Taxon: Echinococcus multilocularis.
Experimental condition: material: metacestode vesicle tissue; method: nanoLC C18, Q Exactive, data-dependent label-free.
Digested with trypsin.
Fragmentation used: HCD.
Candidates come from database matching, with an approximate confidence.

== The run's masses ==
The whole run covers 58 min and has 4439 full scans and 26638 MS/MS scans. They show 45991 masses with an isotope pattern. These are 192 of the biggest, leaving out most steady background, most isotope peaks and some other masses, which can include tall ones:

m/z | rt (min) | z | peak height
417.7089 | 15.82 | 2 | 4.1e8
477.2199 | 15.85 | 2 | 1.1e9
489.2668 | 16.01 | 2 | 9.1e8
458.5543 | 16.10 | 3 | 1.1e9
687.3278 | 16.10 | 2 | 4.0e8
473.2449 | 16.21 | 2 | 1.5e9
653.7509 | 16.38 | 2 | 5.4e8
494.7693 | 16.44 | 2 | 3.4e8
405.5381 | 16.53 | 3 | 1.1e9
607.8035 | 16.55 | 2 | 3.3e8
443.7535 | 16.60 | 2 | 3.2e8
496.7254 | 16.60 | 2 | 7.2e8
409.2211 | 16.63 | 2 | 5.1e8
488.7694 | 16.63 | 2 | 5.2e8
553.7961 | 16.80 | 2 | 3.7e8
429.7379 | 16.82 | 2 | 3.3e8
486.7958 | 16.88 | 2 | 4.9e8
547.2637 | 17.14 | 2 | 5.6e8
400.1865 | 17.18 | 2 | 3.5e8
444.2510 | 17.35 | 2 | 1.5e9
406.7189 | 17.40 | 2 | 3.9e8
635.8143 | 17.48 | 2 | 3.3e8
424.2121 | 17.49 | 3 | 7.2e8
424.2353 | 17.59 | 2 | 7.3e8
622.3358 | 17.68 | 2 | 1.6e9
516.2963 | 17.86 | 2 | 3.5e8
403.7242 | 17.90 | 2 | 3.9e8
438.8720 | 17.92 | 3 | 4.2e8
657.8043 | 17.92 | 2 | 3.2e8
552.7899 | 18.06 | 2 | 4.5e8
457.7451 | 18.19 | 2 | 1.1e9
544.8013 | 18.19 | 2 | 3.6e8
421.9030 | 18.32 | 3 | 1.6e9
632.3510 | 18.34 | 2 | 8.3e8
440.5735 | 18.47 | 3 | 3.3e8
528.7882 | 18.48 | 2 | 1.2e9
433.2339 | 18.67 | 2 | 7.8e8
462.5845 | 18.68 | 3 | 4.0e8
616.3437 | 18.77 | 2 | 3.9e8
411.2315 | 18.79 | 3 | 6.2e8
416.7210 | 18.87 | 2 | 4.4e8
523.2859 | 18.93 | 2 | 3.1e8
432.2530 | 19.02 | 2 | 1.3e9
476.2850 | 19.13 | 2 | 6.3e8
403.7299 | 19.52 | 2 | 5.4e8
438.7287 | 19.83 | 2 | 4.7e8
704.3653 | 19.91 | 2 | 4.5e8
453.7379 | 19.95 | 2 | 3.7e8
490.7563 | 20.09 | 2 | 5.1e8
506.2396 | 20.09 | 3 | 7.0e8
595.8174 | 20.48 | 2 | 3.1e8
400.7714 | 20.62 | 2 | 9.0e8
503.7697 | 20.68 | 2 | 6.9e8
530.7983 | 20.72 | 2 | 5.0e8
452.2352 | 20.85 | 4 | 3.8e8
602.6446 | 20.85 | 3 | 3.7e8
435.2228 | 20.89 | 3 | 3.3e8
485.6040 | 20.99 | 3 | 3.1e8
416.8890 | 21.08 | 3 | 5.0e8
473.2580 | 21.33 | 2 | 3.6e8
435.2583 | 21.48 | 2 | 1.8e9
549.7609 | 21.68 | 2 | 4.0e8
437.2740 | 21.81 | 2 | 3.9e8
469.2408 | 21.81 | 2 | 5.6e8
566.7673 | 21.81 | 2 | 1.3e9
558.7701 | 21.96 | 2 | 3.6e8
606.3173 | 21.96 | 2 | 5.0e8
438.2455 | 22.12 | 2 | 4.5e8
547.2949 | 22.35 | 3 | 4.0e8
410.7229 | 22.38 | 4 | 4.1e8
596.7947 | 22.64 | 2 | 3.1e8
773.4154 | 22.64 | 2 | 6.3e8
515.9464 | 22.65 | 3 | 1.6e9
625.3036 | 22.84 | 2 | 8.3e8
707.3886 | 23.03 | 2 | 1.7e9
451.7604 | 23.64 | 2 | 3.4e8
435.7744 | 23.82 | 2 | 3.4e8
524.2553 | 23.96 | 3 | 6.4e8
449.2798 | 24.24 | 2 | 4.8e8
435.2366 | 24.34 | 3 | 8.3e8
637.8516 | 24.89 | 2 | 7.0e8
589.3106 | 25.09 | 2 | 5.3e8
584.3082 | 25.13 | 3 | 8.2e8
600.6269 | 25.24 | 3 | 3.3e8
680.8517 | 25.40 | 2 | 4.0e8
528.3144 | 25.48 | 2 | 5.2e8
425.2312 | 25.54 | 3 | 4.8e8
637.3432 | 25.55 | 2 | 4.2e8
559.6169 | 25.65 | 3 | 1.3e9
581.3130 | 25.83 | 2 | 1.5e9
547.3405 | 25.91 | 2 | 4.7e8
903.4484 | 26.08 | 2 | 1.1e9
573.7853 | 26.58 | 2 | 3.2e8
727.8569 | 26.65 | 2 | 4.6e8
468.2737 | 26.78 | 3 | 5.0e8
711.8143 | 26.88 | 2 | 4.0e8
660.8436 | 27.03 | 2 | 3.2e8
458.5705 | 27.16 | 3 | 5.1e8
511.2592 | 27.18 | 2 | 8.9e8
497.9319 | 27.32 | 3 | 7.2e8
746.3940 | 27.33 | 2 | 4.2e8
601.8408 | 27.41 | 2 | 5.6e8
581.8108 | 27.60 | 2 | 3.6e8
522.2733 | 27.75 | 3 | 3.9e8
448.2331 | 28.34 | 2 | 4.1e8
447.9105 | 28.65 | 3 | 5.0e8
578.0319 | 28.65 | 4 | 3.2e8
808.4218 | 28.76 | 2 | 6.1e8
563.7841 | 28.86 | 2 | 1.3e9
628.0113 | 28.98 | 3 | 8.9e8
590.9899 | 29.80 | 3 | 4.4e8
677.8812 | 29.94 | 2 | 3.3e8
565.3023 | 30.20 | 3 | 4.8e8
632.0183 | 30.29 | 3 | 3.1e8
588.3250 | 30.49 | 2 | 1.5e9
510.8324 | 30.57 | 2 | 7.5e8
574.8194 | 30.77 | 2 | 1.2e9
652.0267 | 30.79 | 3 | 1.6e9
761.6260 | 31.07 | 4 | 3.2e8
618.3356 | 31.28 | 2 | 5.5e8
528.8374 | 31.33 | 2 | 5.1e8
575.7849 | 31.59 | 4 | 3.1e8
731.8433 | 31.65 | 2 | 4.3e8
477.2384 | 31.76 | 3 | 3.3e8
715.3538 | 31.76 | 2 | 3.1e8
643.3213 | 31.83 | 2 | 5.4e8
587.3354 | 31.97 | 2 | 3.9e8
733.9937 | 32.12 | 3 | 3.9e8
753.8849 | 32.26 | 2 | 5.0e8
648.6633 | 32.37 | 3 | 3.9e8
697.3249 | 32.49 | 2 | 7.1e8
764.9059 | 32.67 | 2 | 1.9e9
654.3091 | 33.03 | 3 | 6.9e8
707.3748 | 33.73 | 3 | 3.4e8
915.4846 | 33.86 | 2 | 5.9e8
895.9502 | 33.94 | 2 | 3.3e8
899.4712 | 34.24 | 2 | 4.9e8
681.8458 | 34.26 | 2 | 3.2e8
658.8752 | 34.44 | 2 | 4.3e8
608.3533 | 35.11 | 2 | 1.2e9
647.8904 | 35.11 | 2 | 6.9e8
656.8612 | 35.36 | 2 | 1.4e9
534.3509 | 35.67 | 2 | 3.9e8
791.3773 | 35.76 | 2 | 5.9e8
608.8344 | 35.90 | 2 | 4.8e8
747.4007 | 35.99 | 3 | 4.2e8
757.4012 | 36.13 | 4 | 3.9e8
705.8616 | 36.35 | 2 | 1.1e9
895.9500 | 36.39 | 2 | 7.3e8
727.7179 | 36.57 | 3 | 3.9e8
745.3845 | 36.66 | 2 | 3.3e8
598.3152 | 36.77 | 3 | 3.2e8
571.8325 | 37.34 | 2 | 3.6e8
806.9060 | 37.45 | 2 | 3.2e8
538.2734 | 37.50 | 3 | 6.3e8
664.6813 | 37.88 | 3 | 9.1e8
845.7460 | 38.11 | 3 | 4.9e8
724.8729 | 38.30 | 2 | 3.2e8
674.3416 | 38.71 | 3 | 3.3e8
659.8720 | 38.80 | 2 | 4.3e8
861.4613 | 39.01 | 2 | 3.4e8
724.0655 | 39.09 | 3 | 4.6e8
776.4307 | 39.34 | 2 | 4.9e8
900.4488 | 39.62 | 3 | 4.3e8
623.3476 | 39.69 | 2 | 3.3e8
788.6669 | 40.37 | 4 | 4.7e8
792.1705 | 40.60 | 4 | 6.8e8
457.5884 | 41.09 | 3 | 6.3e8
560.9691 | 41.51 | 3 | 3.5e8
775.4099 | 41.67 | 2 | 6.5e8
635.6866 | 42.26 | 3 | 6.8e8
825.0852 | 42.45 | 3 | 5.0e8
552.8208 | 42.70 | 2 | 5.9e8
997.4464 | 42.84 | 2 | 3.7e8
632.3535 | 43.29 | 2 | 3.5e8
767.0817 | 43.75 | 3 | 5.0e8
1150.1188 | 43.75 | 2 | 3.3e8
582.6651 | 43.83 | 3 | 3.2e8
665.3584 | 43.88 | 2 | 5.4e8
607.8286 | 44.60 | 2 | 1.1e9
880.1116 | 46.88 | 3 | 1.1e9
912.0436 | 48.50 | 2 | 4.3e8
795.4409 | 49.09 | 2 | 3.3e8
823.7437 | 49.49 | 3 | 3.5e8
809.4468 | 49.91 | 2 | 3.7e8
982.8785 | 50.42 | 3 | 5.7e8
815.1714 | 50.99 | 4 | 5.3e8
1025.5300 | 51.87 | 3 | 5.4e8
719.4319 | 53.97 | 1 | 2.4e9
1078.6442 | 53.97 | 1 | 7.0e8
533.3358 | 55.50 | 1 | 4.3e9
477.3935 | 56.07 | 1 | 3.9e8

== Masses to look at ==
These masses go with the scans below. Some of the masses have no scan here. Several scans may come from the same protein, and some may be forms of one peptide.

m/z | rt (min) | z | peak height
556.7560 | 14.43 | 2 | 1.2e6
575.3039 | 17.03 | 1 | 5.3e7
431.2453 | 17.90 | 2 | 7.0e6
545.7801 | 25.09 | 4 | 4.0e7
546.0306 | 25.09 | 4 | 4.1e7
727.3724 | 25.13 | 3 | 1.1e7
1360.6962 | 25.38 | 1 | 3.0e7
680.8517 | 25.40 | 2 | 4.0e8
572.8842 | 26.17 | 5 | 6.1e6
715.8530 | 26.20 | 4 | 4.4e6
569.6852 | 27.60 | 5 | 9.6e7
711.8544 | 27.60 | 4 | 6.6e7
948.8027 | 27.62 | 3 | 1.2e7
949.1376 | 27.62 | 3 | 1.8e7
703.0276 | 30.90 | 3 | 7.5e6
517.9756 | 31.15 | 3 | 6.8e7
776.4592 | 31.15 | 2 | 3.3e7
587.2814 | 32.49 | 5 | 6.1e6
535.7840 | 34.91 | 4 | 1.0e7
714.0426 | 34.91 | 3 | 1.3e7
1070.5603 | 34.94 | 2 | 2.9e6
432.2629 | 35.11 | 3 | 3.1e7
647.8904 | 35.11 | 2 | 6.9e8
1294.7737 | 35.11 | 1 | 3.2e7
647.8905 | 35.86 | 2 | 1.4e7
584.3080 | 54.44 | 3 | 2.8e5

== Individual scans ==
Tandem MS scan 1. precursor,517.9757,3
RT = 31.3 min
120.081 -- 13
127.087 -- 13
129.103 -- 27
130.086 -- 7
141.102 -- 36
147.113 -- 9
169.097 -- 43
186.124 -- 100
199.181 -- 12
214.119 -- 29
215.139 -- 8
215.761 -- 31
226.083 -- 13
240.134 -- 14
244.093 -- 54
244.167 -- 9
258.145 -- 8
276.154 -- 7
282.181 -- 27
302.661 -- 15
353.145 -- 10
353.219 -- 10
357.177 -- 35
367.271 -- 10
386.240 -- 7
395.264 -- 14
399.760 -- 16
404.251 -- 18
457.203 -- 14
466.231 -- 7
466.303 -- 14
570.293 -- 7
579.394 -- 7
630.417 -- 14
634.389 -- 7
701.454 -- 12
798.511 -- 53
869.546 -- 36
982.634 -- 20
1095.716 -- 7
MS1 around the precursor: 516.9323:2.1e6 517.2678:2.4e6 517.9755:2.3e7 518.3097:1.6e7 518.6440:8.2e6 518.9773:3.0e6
Candidates, best first: {"NVNEIIAPALIKEK": 0.99}
Ion assignments:
y1-H2O	129.103
y1-NH3	130.086
AP-CO internal	141.102
y1	147.113
AP internal	169.097
a2	186.124
b2	214.119
NE-H2O internal	226.083
APA internal	240.134
NE internal	244.093
y2-H2O	258.145
y2	276.154
IAP internal	282.181
IAPA internal	353.219
NEI internal	357.177
y3-H2O	386.240
IIAP internal	395.264
y7^2	399.760
y3	404.251
b4	457.203
b5	570.293
y5	630.417
y6	701.454
y7	798.511
y8	869.546
y9	982.634
y10	1095.716

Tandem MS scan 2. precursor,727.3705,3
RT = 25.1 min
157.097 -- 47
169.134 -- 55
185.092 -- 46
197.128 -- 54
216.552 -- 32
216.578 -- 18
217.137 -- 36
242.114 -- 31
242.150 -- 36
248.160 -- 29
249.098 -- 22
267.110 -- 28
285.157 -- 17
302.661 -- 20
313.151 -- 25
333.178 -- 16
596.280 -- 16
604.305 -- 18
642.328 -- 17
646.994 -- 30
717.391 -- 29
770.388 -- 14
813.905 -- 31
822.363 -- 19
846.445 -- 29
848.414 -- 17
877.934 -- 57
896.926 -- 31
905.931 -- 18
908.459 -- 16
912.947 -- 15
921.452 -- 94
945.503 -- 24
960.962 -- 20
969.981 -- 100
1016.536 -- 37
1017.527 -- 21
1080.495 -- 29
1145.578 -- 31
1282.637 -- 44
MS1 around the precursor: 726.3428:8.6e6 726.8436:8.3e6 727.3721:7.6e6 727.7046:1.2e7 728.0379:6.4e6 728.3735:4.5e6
Candidates, best first: {"AAVPSGASTGVHEAVELRDADK": 0.99}
Ion assignments:
GV internal	157.097
VP-CO internal	169.134
PS internal	185.092
VP internal	197.128
PSG internal	242.114
b3	242.150
HE-H2O internal	249.098
HE internal	267.110
y5^2	302.661
PSGA internal	313.151
y3	333.178
y5	604.305
y6	717.391
y14^2	770.388
y15^2	813.905
y7	846.445
y17^2	877.934
y18-NH3^2	912.947
y18^2	921.452
y8	945.503
y19-H2O^2	960.962
y19^2	969.981
y9	1016.536
b12-H2O	1017.527
y10	1145.578
y11	1282.637

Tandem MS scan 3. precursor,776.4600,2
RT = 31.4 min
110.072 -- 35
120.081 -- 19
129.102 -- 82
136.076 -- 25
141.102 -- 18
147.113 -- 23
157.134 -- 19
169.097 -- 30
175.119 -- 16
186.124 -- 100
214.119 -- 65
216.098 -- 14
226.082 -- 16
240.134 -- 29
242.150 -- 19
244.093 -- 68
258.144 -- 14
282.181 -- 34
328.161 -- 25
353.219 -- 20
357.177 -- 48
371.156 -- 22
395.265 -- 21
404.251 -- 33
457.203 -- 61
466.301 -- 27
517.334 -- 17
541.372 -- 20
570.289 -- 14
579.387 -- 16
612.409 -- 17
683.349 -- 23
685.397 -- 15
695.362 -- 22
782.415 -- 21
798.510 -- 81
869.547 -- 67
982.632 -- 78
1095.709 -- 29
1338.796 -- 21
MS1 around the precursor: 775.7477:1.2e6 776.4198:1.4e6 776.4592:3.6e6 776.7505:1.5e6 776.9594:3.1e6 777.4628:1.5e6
The same neutral mass as scan 1, in a different charge state and at about the same time. Shared peaks include scan 1's b4, b5, y1, y3, y7, y8, y9 and y10.
Candidates, best first: {"NVNEIIAPALIKEK": 0.99}
Ion assignments:
y1-H2O	129.102
AP-CO internal	141.102
y1	147.113
AP internal	169.097
a2	186.124
b2	214.119
NE-CO internal	216.098
NE-H2O internal	226.082
APA internal	240.134
NE internal	244.093
y2-H2O	258.144
IAP internal	282.181
b3	328.161
IAPA internal	353.219
NEI internal	357.177
IIAP internal	395.265
y3	404.251
b4	457.203
y4	517.334
b5	570.289
y5-H2O	612.409
y7	798.510
y8	869.547
y9	982.632
y10	1095.709
y12	1338.796

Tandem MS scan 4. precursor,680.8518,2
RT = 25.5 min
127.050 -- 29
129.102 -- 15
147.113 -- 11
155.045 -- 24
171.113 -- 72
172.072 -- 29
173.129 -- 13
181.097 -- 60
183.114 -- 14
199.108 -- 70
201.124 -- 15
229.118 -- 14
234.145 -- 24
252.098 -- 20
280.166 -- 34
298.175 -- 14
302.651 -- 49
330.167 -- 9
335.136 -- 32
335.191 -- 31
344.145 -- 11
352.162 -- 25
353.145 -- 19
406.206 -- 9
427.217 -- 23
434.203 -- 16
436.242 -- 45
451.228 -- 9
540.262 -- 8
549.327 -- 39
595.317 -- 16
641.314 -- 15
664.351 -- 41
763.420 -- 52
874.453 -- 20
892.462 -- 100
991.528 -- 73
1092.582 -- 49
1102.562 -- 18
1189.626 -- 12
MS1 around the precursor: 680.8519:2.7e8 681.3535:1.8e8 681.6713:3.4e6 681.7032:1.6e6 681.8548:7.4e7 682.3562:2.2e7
Candidates, best first: {"GNPTVEVDLTTSK": 0.99}
Ion assignments:
y1-H2O	129.102
y1	147.113
b2-NH3	155.045
PT-CO internal	171.113
b2	172.072
TV-CO internal	173.129
PT-H2O internal	181.097
TV-H2O internal	183.114
PT internal	199.108
TV internal	201.124
VE internal	229.118
y2	234.145
b3-NH3	252.098
PTV-H2O internal	280.166
PTV internal	298.175
TVE internal	330.167
y3	335.191
EVD internal	344.145
b4-H2O	352.162
b4-NH3	353.145
PTVE internal	427.217
y4	436.242
b5-H2O	451.228
y5	549.327
y11^2	595.317
PTVEVD internal	641.314
y6	664.351
y7	763.420
y8-H2O	874.453
y8	892.462
y9	991.528
y10	1092.582
y11	1189.626

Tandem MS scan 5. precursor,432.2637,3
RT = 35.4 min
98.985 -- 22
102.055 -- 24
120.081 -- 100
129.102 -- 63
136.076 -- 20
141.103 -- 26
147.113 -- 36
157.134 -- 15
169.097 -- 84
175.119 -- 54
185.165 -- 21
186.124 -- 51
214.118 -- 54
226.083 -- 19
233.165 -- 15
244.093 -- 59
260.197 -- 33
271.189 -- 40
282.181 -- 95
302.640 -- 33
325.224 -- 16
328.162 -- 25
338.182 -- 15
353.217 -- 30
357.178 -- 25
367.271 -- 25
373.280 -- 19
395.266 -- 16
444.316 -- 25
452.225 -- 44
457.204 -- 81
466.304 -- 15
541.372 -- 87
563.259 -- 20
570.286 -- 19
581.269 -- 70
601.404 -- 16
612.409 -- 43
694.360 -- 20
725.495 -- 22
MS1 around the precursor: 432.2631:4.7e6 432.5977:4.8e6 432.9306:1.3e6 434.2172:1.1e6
Against scan 1, this peptide measures about 257.14 Da lighter. The peaks in common include scan 1's b2, b4, b5 and y1. Shifted by that mass, divided by the ion's charge: scan 1's y5 to 373.280 (y3 here), y6 to 444.316 (y4 here), y7 to 541.372 (y5 here), y7^2 to 271.189 (y5^2 here), y8 to 612.409 (y6 here).
Candidates, best first: {"NVNEIIAPALIK": 0.99}
Ion assignments:
Imm-E	102.055
y1-H2O	129.102
y1	147.113
a2	186.124
b2	214.118
y2	260.197
y5^2	271.189
IAP internal	282.181
b3	328.162
IAPA internal	353.217
NEI internal	357.178
y3	373.280
IIAP internal	395.266
y4	444.316
b4	457.204
y5	541.372
b5	570.286
y6	612.409
y7	725.495

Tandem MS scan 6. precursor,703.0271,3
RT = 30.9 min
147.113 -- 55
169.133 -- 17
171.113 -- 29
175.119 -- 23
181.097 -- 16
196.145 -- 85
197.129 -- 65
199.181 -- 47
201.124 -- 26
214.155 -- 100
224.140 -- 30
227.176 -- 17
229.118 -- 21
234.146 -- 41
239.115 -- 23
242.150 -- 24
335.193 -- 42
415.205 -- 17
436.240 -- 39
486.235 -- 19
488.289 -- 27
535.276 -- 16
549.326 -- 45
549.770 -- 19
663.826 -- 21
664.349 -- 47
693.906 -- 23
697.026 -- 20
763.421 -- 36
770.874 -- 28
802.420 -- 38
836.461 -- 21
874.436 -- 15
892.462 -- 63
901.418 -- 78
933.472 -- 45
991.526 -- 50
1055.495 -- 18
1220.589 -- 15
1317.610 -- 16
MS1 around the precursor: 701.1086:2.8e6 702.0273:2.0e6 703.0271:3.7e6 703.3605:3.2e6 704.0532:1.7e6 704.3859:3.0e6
Relative to scan 4, this peptide measures about 746.37 Da heavier. The peaks in common include that scan's y2, y3, y4, y5, y6, y7, y8 and y9.
Candidates, best first: {"QIFDSRGNPTVEVDLTTSK": 0.99}
Ion assignments:
y1	147.113
TV internal	201.124
a2	214.155
b2-H2O	224.140
VE internal	229.118
y2	234.146
b2	242.150
y3	335.193
SRGN internal	415.205
y4	436.240
b4-H2O	486.235
y5	549.326
b10-H2O^2	549.770
b12-H2O^2	663.826
y6	664.349
parent-H2O^3	697.026
y7	763.421
b14-H2O^2	770.874
y15^2	802.420
y8	892.462
b8-NH3	901.418
y17^2	933.472
y9	991.526

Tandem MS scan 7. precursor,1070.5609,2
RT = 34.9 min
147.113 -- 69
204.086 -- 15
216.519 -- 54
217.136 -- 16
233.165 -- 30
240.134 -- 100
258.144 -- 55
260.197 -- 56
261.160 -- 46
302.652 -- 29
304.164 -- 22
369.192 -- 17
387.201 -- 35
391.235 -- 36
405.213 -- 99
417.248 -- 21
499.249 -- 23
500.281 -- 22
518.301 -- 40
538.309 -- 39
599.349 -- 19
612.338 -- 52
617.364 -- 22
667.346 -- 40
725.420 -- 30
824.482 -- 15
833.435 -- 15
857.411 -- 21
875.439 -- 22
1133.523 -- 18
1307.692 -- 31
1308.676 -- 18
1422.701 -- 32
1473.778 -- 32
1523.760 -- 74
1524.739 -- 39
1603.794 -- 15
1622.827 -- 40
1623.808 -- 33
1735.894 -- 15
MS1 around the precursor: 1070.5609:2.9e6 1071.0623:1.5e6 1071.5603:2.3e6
Candidates, best first: {"EKFLVTDQQRIDEFMIK": 0.99}
Ion assignments:
y1	147.113
FL-CO internal	233.165
b2-H2O	240.134
b2	258.144
y2	260.197
FL internal	261.160
b3-H2O	387.201
y3	391.235
b3	405.213
b4-H2O	500.281
b4	518.301
y4	538.309
b5-H2O	599.349
b5	617.364
y5	667.346
b7	833.435
b14^2	875.439
y10	1307.692
y11	1422.701
b12	1473.778
y12	1523.760
y13	1622.827
y14	1735.894

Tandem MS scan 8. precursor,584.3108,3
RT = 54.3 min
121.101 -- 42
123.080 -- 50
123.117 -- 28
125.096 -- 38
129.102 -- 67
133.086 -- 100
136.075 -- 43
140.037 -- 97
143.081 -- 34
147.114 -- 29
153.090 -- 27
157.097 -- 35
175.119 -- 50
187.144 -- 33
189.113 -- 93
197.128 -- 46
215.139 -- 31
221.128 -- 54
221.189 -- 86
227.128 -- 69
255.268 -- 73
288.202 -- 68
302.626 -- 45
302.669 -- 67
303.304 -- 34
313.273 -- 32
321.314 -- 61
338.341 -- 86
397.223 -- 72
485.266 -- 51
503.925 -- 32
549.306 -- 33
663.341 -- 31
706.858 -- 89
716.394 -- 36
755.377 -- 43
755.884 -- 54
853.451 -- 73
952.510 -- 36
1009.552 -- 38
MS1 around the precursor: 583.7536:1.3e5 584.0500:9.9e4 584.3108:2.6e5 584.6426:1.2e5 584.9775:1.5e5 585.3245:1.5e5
Compared with scan 2, the neutral mass is about 429.18 Da lighter. Shifted by that mass, divided by the ion's charge: that scan's y10 to 716.394 (y6 here), y11 to 853.451 (y7 here), y17^2 to 663.341 (y13^2 here), y18^2 to 706.858 (y14^2 here), y19^2 to 755.377 (y15^2 here).
Candidates, best first: {"AAVPSGASTGVHEAVELR": 0.99}
Ion assignments:
b2	143.081
y1	175.119
y2	288.202
y15^3	503.925
y13^2	663.341
y14^2	706.858
y6	716.394
y15^2	755.377
y15^2 13C	755.884
y7	853.451
y8	952.510
y9	1009.552

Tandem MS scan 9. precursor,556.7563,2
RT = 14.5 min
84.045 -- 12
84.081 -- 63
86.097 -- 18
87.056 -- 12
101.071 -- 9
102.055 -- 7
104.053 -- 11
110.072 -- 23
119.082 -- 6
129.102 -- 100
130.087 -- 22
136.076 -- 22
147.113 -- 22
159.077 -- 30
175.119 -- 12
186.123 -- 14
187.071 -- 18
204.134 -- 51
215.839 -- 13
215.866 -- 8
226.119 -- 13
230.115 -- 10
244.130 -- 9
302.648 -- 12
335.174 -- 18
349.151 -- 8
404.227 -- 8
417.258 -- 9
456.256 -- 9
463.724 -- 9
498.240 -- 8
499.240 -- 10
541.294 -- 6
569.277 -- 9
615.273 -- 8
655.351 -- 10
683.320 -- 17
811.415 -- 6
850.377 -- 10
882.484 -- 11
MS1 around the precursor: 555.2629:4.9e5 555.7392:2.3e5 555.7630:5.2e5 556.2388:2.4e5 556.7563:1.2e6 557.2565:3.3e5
Candidates, best first: {"DADKNAYMGK": 0.99}
Ion assignments:
Imm-K-NH3	84.081
Imm-N	87.056
Imm-M	104.053
y1-H2O	129.102
y1-NH3	130.087
Imm-Y	136.076
y1	147.113
a2	159.077
y2-H2O	186.123
b2	187.071
y2	204.134
y3	335.174
NAY internal	349.151
y8^2	463.724
y4	498.240
y9^2	499.240
y5	569.277
b6	615.273
y6	683.320
y7	811.415

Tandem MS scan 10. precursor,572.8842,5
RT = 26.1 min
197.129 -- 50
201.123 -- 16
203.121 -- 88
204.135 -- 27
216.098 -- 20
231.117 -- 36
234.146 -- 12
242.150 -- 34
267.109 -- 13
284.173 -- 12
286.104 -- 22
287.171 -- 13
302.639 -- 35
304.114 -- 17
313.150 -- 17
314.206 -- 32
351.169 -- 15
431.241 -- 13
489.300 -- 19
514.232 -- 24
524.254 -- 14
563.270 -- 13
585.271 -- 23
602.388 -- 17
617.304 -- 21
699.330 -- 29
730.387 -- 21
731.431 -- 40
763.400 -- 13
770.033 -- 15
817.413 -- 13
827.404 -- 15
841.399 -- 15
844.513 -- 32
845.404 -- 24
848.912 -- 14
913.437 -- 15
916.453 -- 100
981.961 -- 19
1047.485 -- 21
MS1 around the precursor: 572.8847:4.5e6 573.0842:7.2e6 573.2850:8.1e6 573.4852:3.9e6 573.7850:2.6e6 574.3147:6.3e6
Candidates, best first: {"AAVPSGASTGVHEAVELRDADKNAYM(+15.99)GK": 0.90}
Ion assignments:
y2	204.135
SGA internal	216.098
b3	242.150
y3-CH4SO	287.171
PSGA internal	313.150
y3	351.169
y4	514.232
y5	585.271
y7	827.404
y24^3	841.399
y15^2	848.912
y16^2	913.437
y17^2	981.961

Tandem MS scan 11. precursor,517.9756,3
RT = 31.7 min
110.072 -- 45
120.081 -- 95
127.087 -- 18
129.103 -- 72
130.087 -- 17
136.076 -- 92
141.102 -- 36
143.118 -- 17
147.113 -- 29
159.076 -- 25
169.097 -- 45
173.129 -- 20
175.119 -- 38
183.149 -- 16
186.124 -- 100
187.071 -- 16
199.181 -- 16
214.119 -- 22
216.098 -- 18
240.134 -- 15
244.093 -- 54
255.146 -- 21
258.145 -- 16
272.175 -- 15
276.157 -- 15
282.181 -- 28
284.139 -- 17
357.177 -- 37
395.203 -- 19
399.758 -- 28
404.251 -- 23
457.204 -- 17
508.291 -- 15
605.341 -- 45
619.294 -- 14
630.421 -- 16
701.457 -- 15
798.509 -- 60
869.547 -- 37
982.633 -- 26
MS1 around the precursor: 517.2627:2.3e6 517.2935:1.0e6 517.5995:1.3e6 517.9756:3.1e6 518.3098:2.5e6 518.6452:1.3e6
The same precursor as scan 1 and at about the same time. The peaks in common include that scan's y2, y3, y5, y6, y7, y7^2, y8 and y9.
Candidates, best first: {"NVNEIIAPALIKEK": 0.99}
Ion assignments:
y1-H2O	129.103
y1-NH3	130.087
y1	147.113
a2	186.124
b2	214.119
APA internal	240.134
y2-H2O	258.145
y2	276.157
IAP internal	282.181
NEI internal	357.177
y7^2	399.758
y3	404.251
b4	457.204
y5	630.421
y6	701.457
y7	798.509
y8	869.547
y9	982.633

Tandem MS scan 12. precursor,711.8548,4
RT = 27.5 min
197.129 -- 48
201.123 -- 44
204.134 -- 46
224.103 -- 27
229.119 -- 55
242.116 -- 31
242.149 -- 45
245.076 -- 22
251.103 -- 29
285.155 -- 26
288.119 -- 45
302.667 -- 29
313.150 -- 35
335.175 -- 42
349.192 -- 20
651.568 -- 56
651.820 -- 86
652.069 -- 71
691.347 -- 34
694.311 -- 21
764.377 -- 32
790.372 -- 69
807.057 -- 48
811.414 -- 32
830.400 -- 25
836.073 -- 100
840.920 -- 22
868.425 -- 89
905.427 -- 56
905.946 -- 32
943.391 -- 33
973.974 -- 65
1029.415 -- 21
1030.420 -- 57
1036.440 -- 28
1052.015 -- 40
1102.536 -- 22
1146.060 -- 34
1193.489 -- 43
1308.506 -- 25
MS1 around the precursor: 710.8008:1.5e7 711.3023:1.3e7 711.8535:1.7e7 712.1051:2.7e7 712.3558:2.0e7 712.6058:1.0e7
Compared with scan 10, this peptide measures about 15.99 Da lighter. The peaks in common include scan 10's b3 and y2. Moved by the same mass, divided by the ion's charge: that scan's y3 to 335.175, y7 to 811.414, y15^2 to 840.920, y17^2 to 973.974, y24^3 to 836.073.
Candidates, best first: {"AAVPSGASTGVHEAVELRDADKNAYMGK": 0.90}
Ion assignments:
VP internal	197.129
VE-CO internal	201.123
y2	204.134
PSG-H2O internal	224.103
VE internal	229.119
PSG internal	242.116
b3	242.149
PSGA internal	313.150
y3	335.175
y25^4	651.568
y25^4 13C	651.820
y25^4 13C2	652.069
y12^2	691.347
y21^3	764.377
y23^3	807.057
y7	811.414
y24^3	836.073
y15^2	840.920
y25^3	868.425
y17^2	973.974
y19^2	1052.015
y20^2	1102.536
y21^2	1146.060

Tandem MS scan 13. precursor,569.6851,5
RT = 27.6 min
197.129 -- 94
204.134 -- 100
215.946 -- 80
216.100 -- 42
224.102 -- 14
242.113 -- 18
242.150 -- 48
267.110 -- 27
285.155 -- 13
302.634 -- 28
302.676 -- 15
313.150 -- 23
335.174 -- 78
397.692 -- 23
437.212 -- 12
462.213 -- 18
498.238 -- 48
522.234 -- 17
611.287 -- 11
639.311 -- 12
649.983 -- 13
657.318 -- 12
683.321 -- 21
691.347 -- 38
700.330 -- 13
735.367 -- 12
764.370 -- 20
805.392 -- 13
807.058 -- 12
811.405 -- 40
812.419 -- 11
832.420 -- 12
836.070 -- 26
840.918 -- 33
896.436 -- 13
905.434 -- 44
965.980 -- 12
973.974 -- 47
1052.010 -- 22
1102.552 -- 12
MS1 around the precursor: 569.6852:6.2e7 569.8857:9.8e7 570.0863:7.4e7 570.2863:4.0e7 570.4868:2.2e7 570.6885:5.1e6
Same neutral mass as scan 12, in a different charge state and at about the same time. Recurring here: that scan's y12^2, y15^2, y17^2, y19^2, y20^2, y21^3, y23^3 and y24^3.
Candidates, best first: {"AAVPSGASTGVHEAVELRDADKNAYMGK": 0.99}
Ion assignments:
VP internal	197.129
y2	204.134
SGA internal	216.100
PSG-H2O internal	224.102
PSG internal	242.113
b3	242.150
HE internal	267.110
PSGA internal	313.150
y3	335.174
y7-NH3^2	397.692
VHEA internal	437.212
y4	498.238
y6	683.321
y12^2	691.347
y20^3	735.367
y21^3	764.370
y14^2	805.392
y23^3	807.058
y7	811.405
y15-NH3^2	832.420
y24^3	836.070
y15^2	840.918
y16-H2O^2	896.436
y16^2	905.434
y17^2	973.974
y19^2	1052.010
y20^2	1102.552

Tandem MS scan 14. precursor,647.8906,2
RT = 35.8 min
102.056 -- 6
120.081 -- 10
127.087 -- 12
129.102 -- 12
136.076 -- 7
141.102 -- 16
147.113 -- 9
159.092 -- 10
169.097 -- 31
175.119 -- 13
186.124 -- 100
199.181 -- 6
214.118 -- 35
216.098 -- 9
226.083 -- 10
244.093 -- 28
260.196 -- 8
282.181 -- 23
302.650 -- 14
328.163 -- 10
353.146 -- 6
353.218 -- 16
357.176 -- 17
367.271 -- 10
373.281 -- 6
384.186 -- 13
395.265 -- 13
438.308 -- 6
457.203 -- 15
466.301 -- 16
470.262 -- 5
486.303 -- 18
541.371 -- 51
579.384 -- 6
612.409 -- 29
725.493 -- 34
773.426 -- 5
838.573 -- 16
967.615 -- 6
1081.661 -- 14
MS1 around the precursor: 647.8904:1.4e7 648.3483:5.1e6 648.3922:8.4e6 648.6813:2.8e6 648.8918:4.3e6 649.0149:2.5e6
The same neutral mass as scan 5, at another charge and at about the same time. Recurring here: scan 5's b3, b4, y1, y2, y3, y5, y6 and y7.
Candidates, best first: {"NVNEIIAPALIK": 0.99}
Ion assignments:
Imm-E	102.056
y1-H2O	129.102
AP-CO internal	141.102
y1	147.113
AP internal	169.097
a2	186.124
b2	214.118
NE-CO internal	216.098
NE-H2O internal	226.083
NE internal	244.093
y2	260.196
IAP internal	282.181
b3	328.163
IAPA internal	353.218
NEI internal	357.176
y3	373.281
IIAP internal	395.265
b4	457.203
NEII internal	470.262
y5	541.371
y6	612.409
y7	725.493
y8	838.573
y9	967.615
y10	1081.661

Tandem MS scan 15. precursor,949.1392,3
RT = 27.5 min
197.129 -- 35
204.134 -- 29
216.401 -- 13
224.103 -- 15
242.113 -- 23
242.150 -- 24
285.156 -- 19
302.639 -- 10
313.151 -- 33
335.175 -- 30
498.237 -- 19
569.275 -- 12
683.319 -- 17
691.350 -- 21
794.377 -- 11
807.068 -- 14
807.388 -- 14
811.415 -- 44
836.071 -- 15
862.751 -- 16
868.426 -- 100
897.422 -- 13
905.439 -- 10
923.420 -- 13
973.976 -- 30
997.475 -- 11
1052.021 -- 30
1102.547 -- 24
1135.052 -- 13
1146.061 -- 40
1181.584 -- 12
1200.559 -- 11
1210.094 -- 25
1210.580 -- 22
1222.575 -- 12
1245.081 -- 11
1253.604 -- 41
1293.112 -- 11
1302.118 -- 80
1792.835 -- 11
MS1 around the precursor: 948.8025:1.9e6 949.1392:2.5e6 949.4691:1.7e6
Candidates, best first: {"AAVPSGASTGVHEAVELRDADKNAYMGK via the M+1 peak": 0.99}
Ion assignments:
VP internal	197.129
y2	204.134
PSG-H2O internal	224.103
PSG internal	242.113
b3	242.150
PSGA internal	313.151
y3	335.175
y4	498.237
y5	569.275
y6	683.319
y12^2	691.350
y7	811.415
y25^3	868.426
y16^2	905.439
y17^2	973.976
y9	997.475
y19^2	1052.021
y20^2	1102.547
y21^2	1146.061
y22^2	1181.584
y23^2	1210.094
y24-NH3^2	1245.081
y24^2	1253.604
y25-H2O^2	1293.112
y25^2	1302.118

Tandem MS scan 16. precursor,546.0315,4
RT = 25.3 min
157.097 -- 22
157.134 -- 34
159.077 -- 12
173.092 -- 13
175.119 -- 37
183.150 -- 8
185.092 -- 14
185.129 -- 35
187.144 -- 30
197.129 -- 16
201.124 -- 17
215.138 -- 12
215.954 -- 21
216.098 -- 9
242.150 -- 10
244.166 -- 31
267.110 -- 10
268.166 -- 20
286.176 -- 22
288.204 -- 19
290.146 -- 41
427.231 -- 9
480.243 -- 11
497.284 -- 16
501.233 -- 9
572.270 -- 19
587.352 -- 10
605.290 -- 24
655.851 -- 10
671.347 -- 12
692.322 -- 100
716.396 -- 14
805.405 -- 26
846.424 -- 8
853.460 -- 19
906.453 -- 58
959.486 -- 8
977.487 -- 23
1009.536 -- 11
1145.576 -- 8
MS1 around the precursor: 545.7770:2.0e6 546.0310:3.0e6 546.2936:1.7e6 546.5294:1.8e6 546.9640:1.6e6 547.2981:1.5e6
Candidates, best first: {"AAVPSGASTGVHEAVELRDADK via the M+1 peak": 0.60, "something unlisted": 0.40}
Ion assignments:
b3	242.150
y13^3	480.243
y15-NH3^2	805.405
y7	846.424
y10	1145.576

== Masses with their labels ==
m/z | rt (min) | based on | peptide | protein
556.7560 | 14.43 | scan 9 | DADKNAYMGK | Enolase (A0A068Y6F2)
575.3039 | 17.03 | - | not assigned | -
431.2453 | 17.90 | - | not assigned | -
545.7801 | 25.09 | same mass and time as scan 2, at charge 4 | AAVPSGASTGVHEAVELRDADK | Enolase (A0A068Y6F2)
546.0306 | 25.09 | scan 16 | AAVPSGASTGVHEAVELRDADK via the M+1 peak (uncertain) | Enolase (A0A068Y6F2), if the peptide is right
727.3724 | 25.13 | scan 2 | AAVPSGASTGVHEAVELRDADK | Enolase (A0A068Y6F2)
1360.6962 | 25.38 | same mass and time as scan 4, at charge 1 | GNPTVEVDLTTSK | Enolase (A0A068Y6F2)
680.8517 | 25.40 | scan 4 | GNPTVEVDLTTSK | Enolase (A0A068Y6F2)
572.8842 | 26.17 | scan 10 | AAVPSGASTGVHEAVELRDADKNAYM(+15.99)GK | Enolase (A0A068Y6F2)
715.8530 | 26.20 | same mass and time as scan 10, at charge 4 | AAVPSGASTGVHEAVELRDADKNAYM(+15.99)GK | Enolase (A0A068Y6F2)
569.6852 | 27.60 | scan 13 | AAVPSGASTGVHEAVELRDADKNAYMGK | Enolase (A0A068Y6F2)
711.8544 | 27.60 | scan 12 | AAVPSGASTGVHEAVELRDADKNAYMGK | Enolase (A0A068Y6F2)
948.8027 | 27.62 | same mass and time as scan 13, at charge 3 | AAVPSGASTGVHEAVELRDADKNAYMGK | Enolase (A0A068Y6F2)
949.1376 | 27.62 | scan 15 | AAVPSGASTGVHEAVELRDADKNAYMGK via the M+1 peak | Enolase (A0A068Y6F2)
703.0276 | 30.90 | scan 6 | QIFDSRGNPTVEVDLTTSK | Enolase (A0A068Y6F2)
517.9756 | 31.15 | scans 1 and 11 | NVNEIIAPALIKEK | Enolase (A0A068Y6F2)
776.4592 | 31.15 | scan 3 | NVNEIIAPALIKEK | Enolase (A0A068Y6F2)
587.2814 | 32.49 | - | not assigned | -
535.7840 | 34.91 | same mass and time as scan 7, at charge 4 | EKFLVTDQQRIDEFMIK | Enolase (A0A068Y6F2)
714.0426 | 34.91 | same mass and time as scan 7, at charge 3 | EKFLVTDQQRIDEFMIK | Enolase (A0A068Y6F2)
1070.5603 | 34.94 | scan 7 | EKFLVTDQQRIDEFMIK | Enolase (A0A068Y6F2)
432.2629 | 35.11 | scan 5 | NVNEIIAPALIK | Enolase (A0A068Y6F2)
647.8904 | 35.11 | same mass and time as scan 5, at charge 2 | NVNEIIAPALIK | Enolase (A0A068Y6F2)
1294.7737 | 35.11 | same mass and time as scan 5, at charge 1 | NVNEIIAPALIK | Enolase (A0A068Y6F2)
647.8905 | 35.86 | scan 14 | NVNEIIAPALIK | Enolase (A0A068Y6F2)
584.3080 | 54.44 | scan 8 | AAVPSGASTGVHEAVELR | Enolase (A0A068Y6F2)

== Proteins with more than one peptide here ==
- Scans 1, 2, 3, 4, 5, 6, 7, 8, 9, 10, 11, 12, 13, 14 and 15: 9 peptides of Enolase (EmuJ_000514200, A0A068Y6F2). These scans cover residues 10-28, 33-60 and 68-96 of its 433 residues. Scan 16 may belong here too.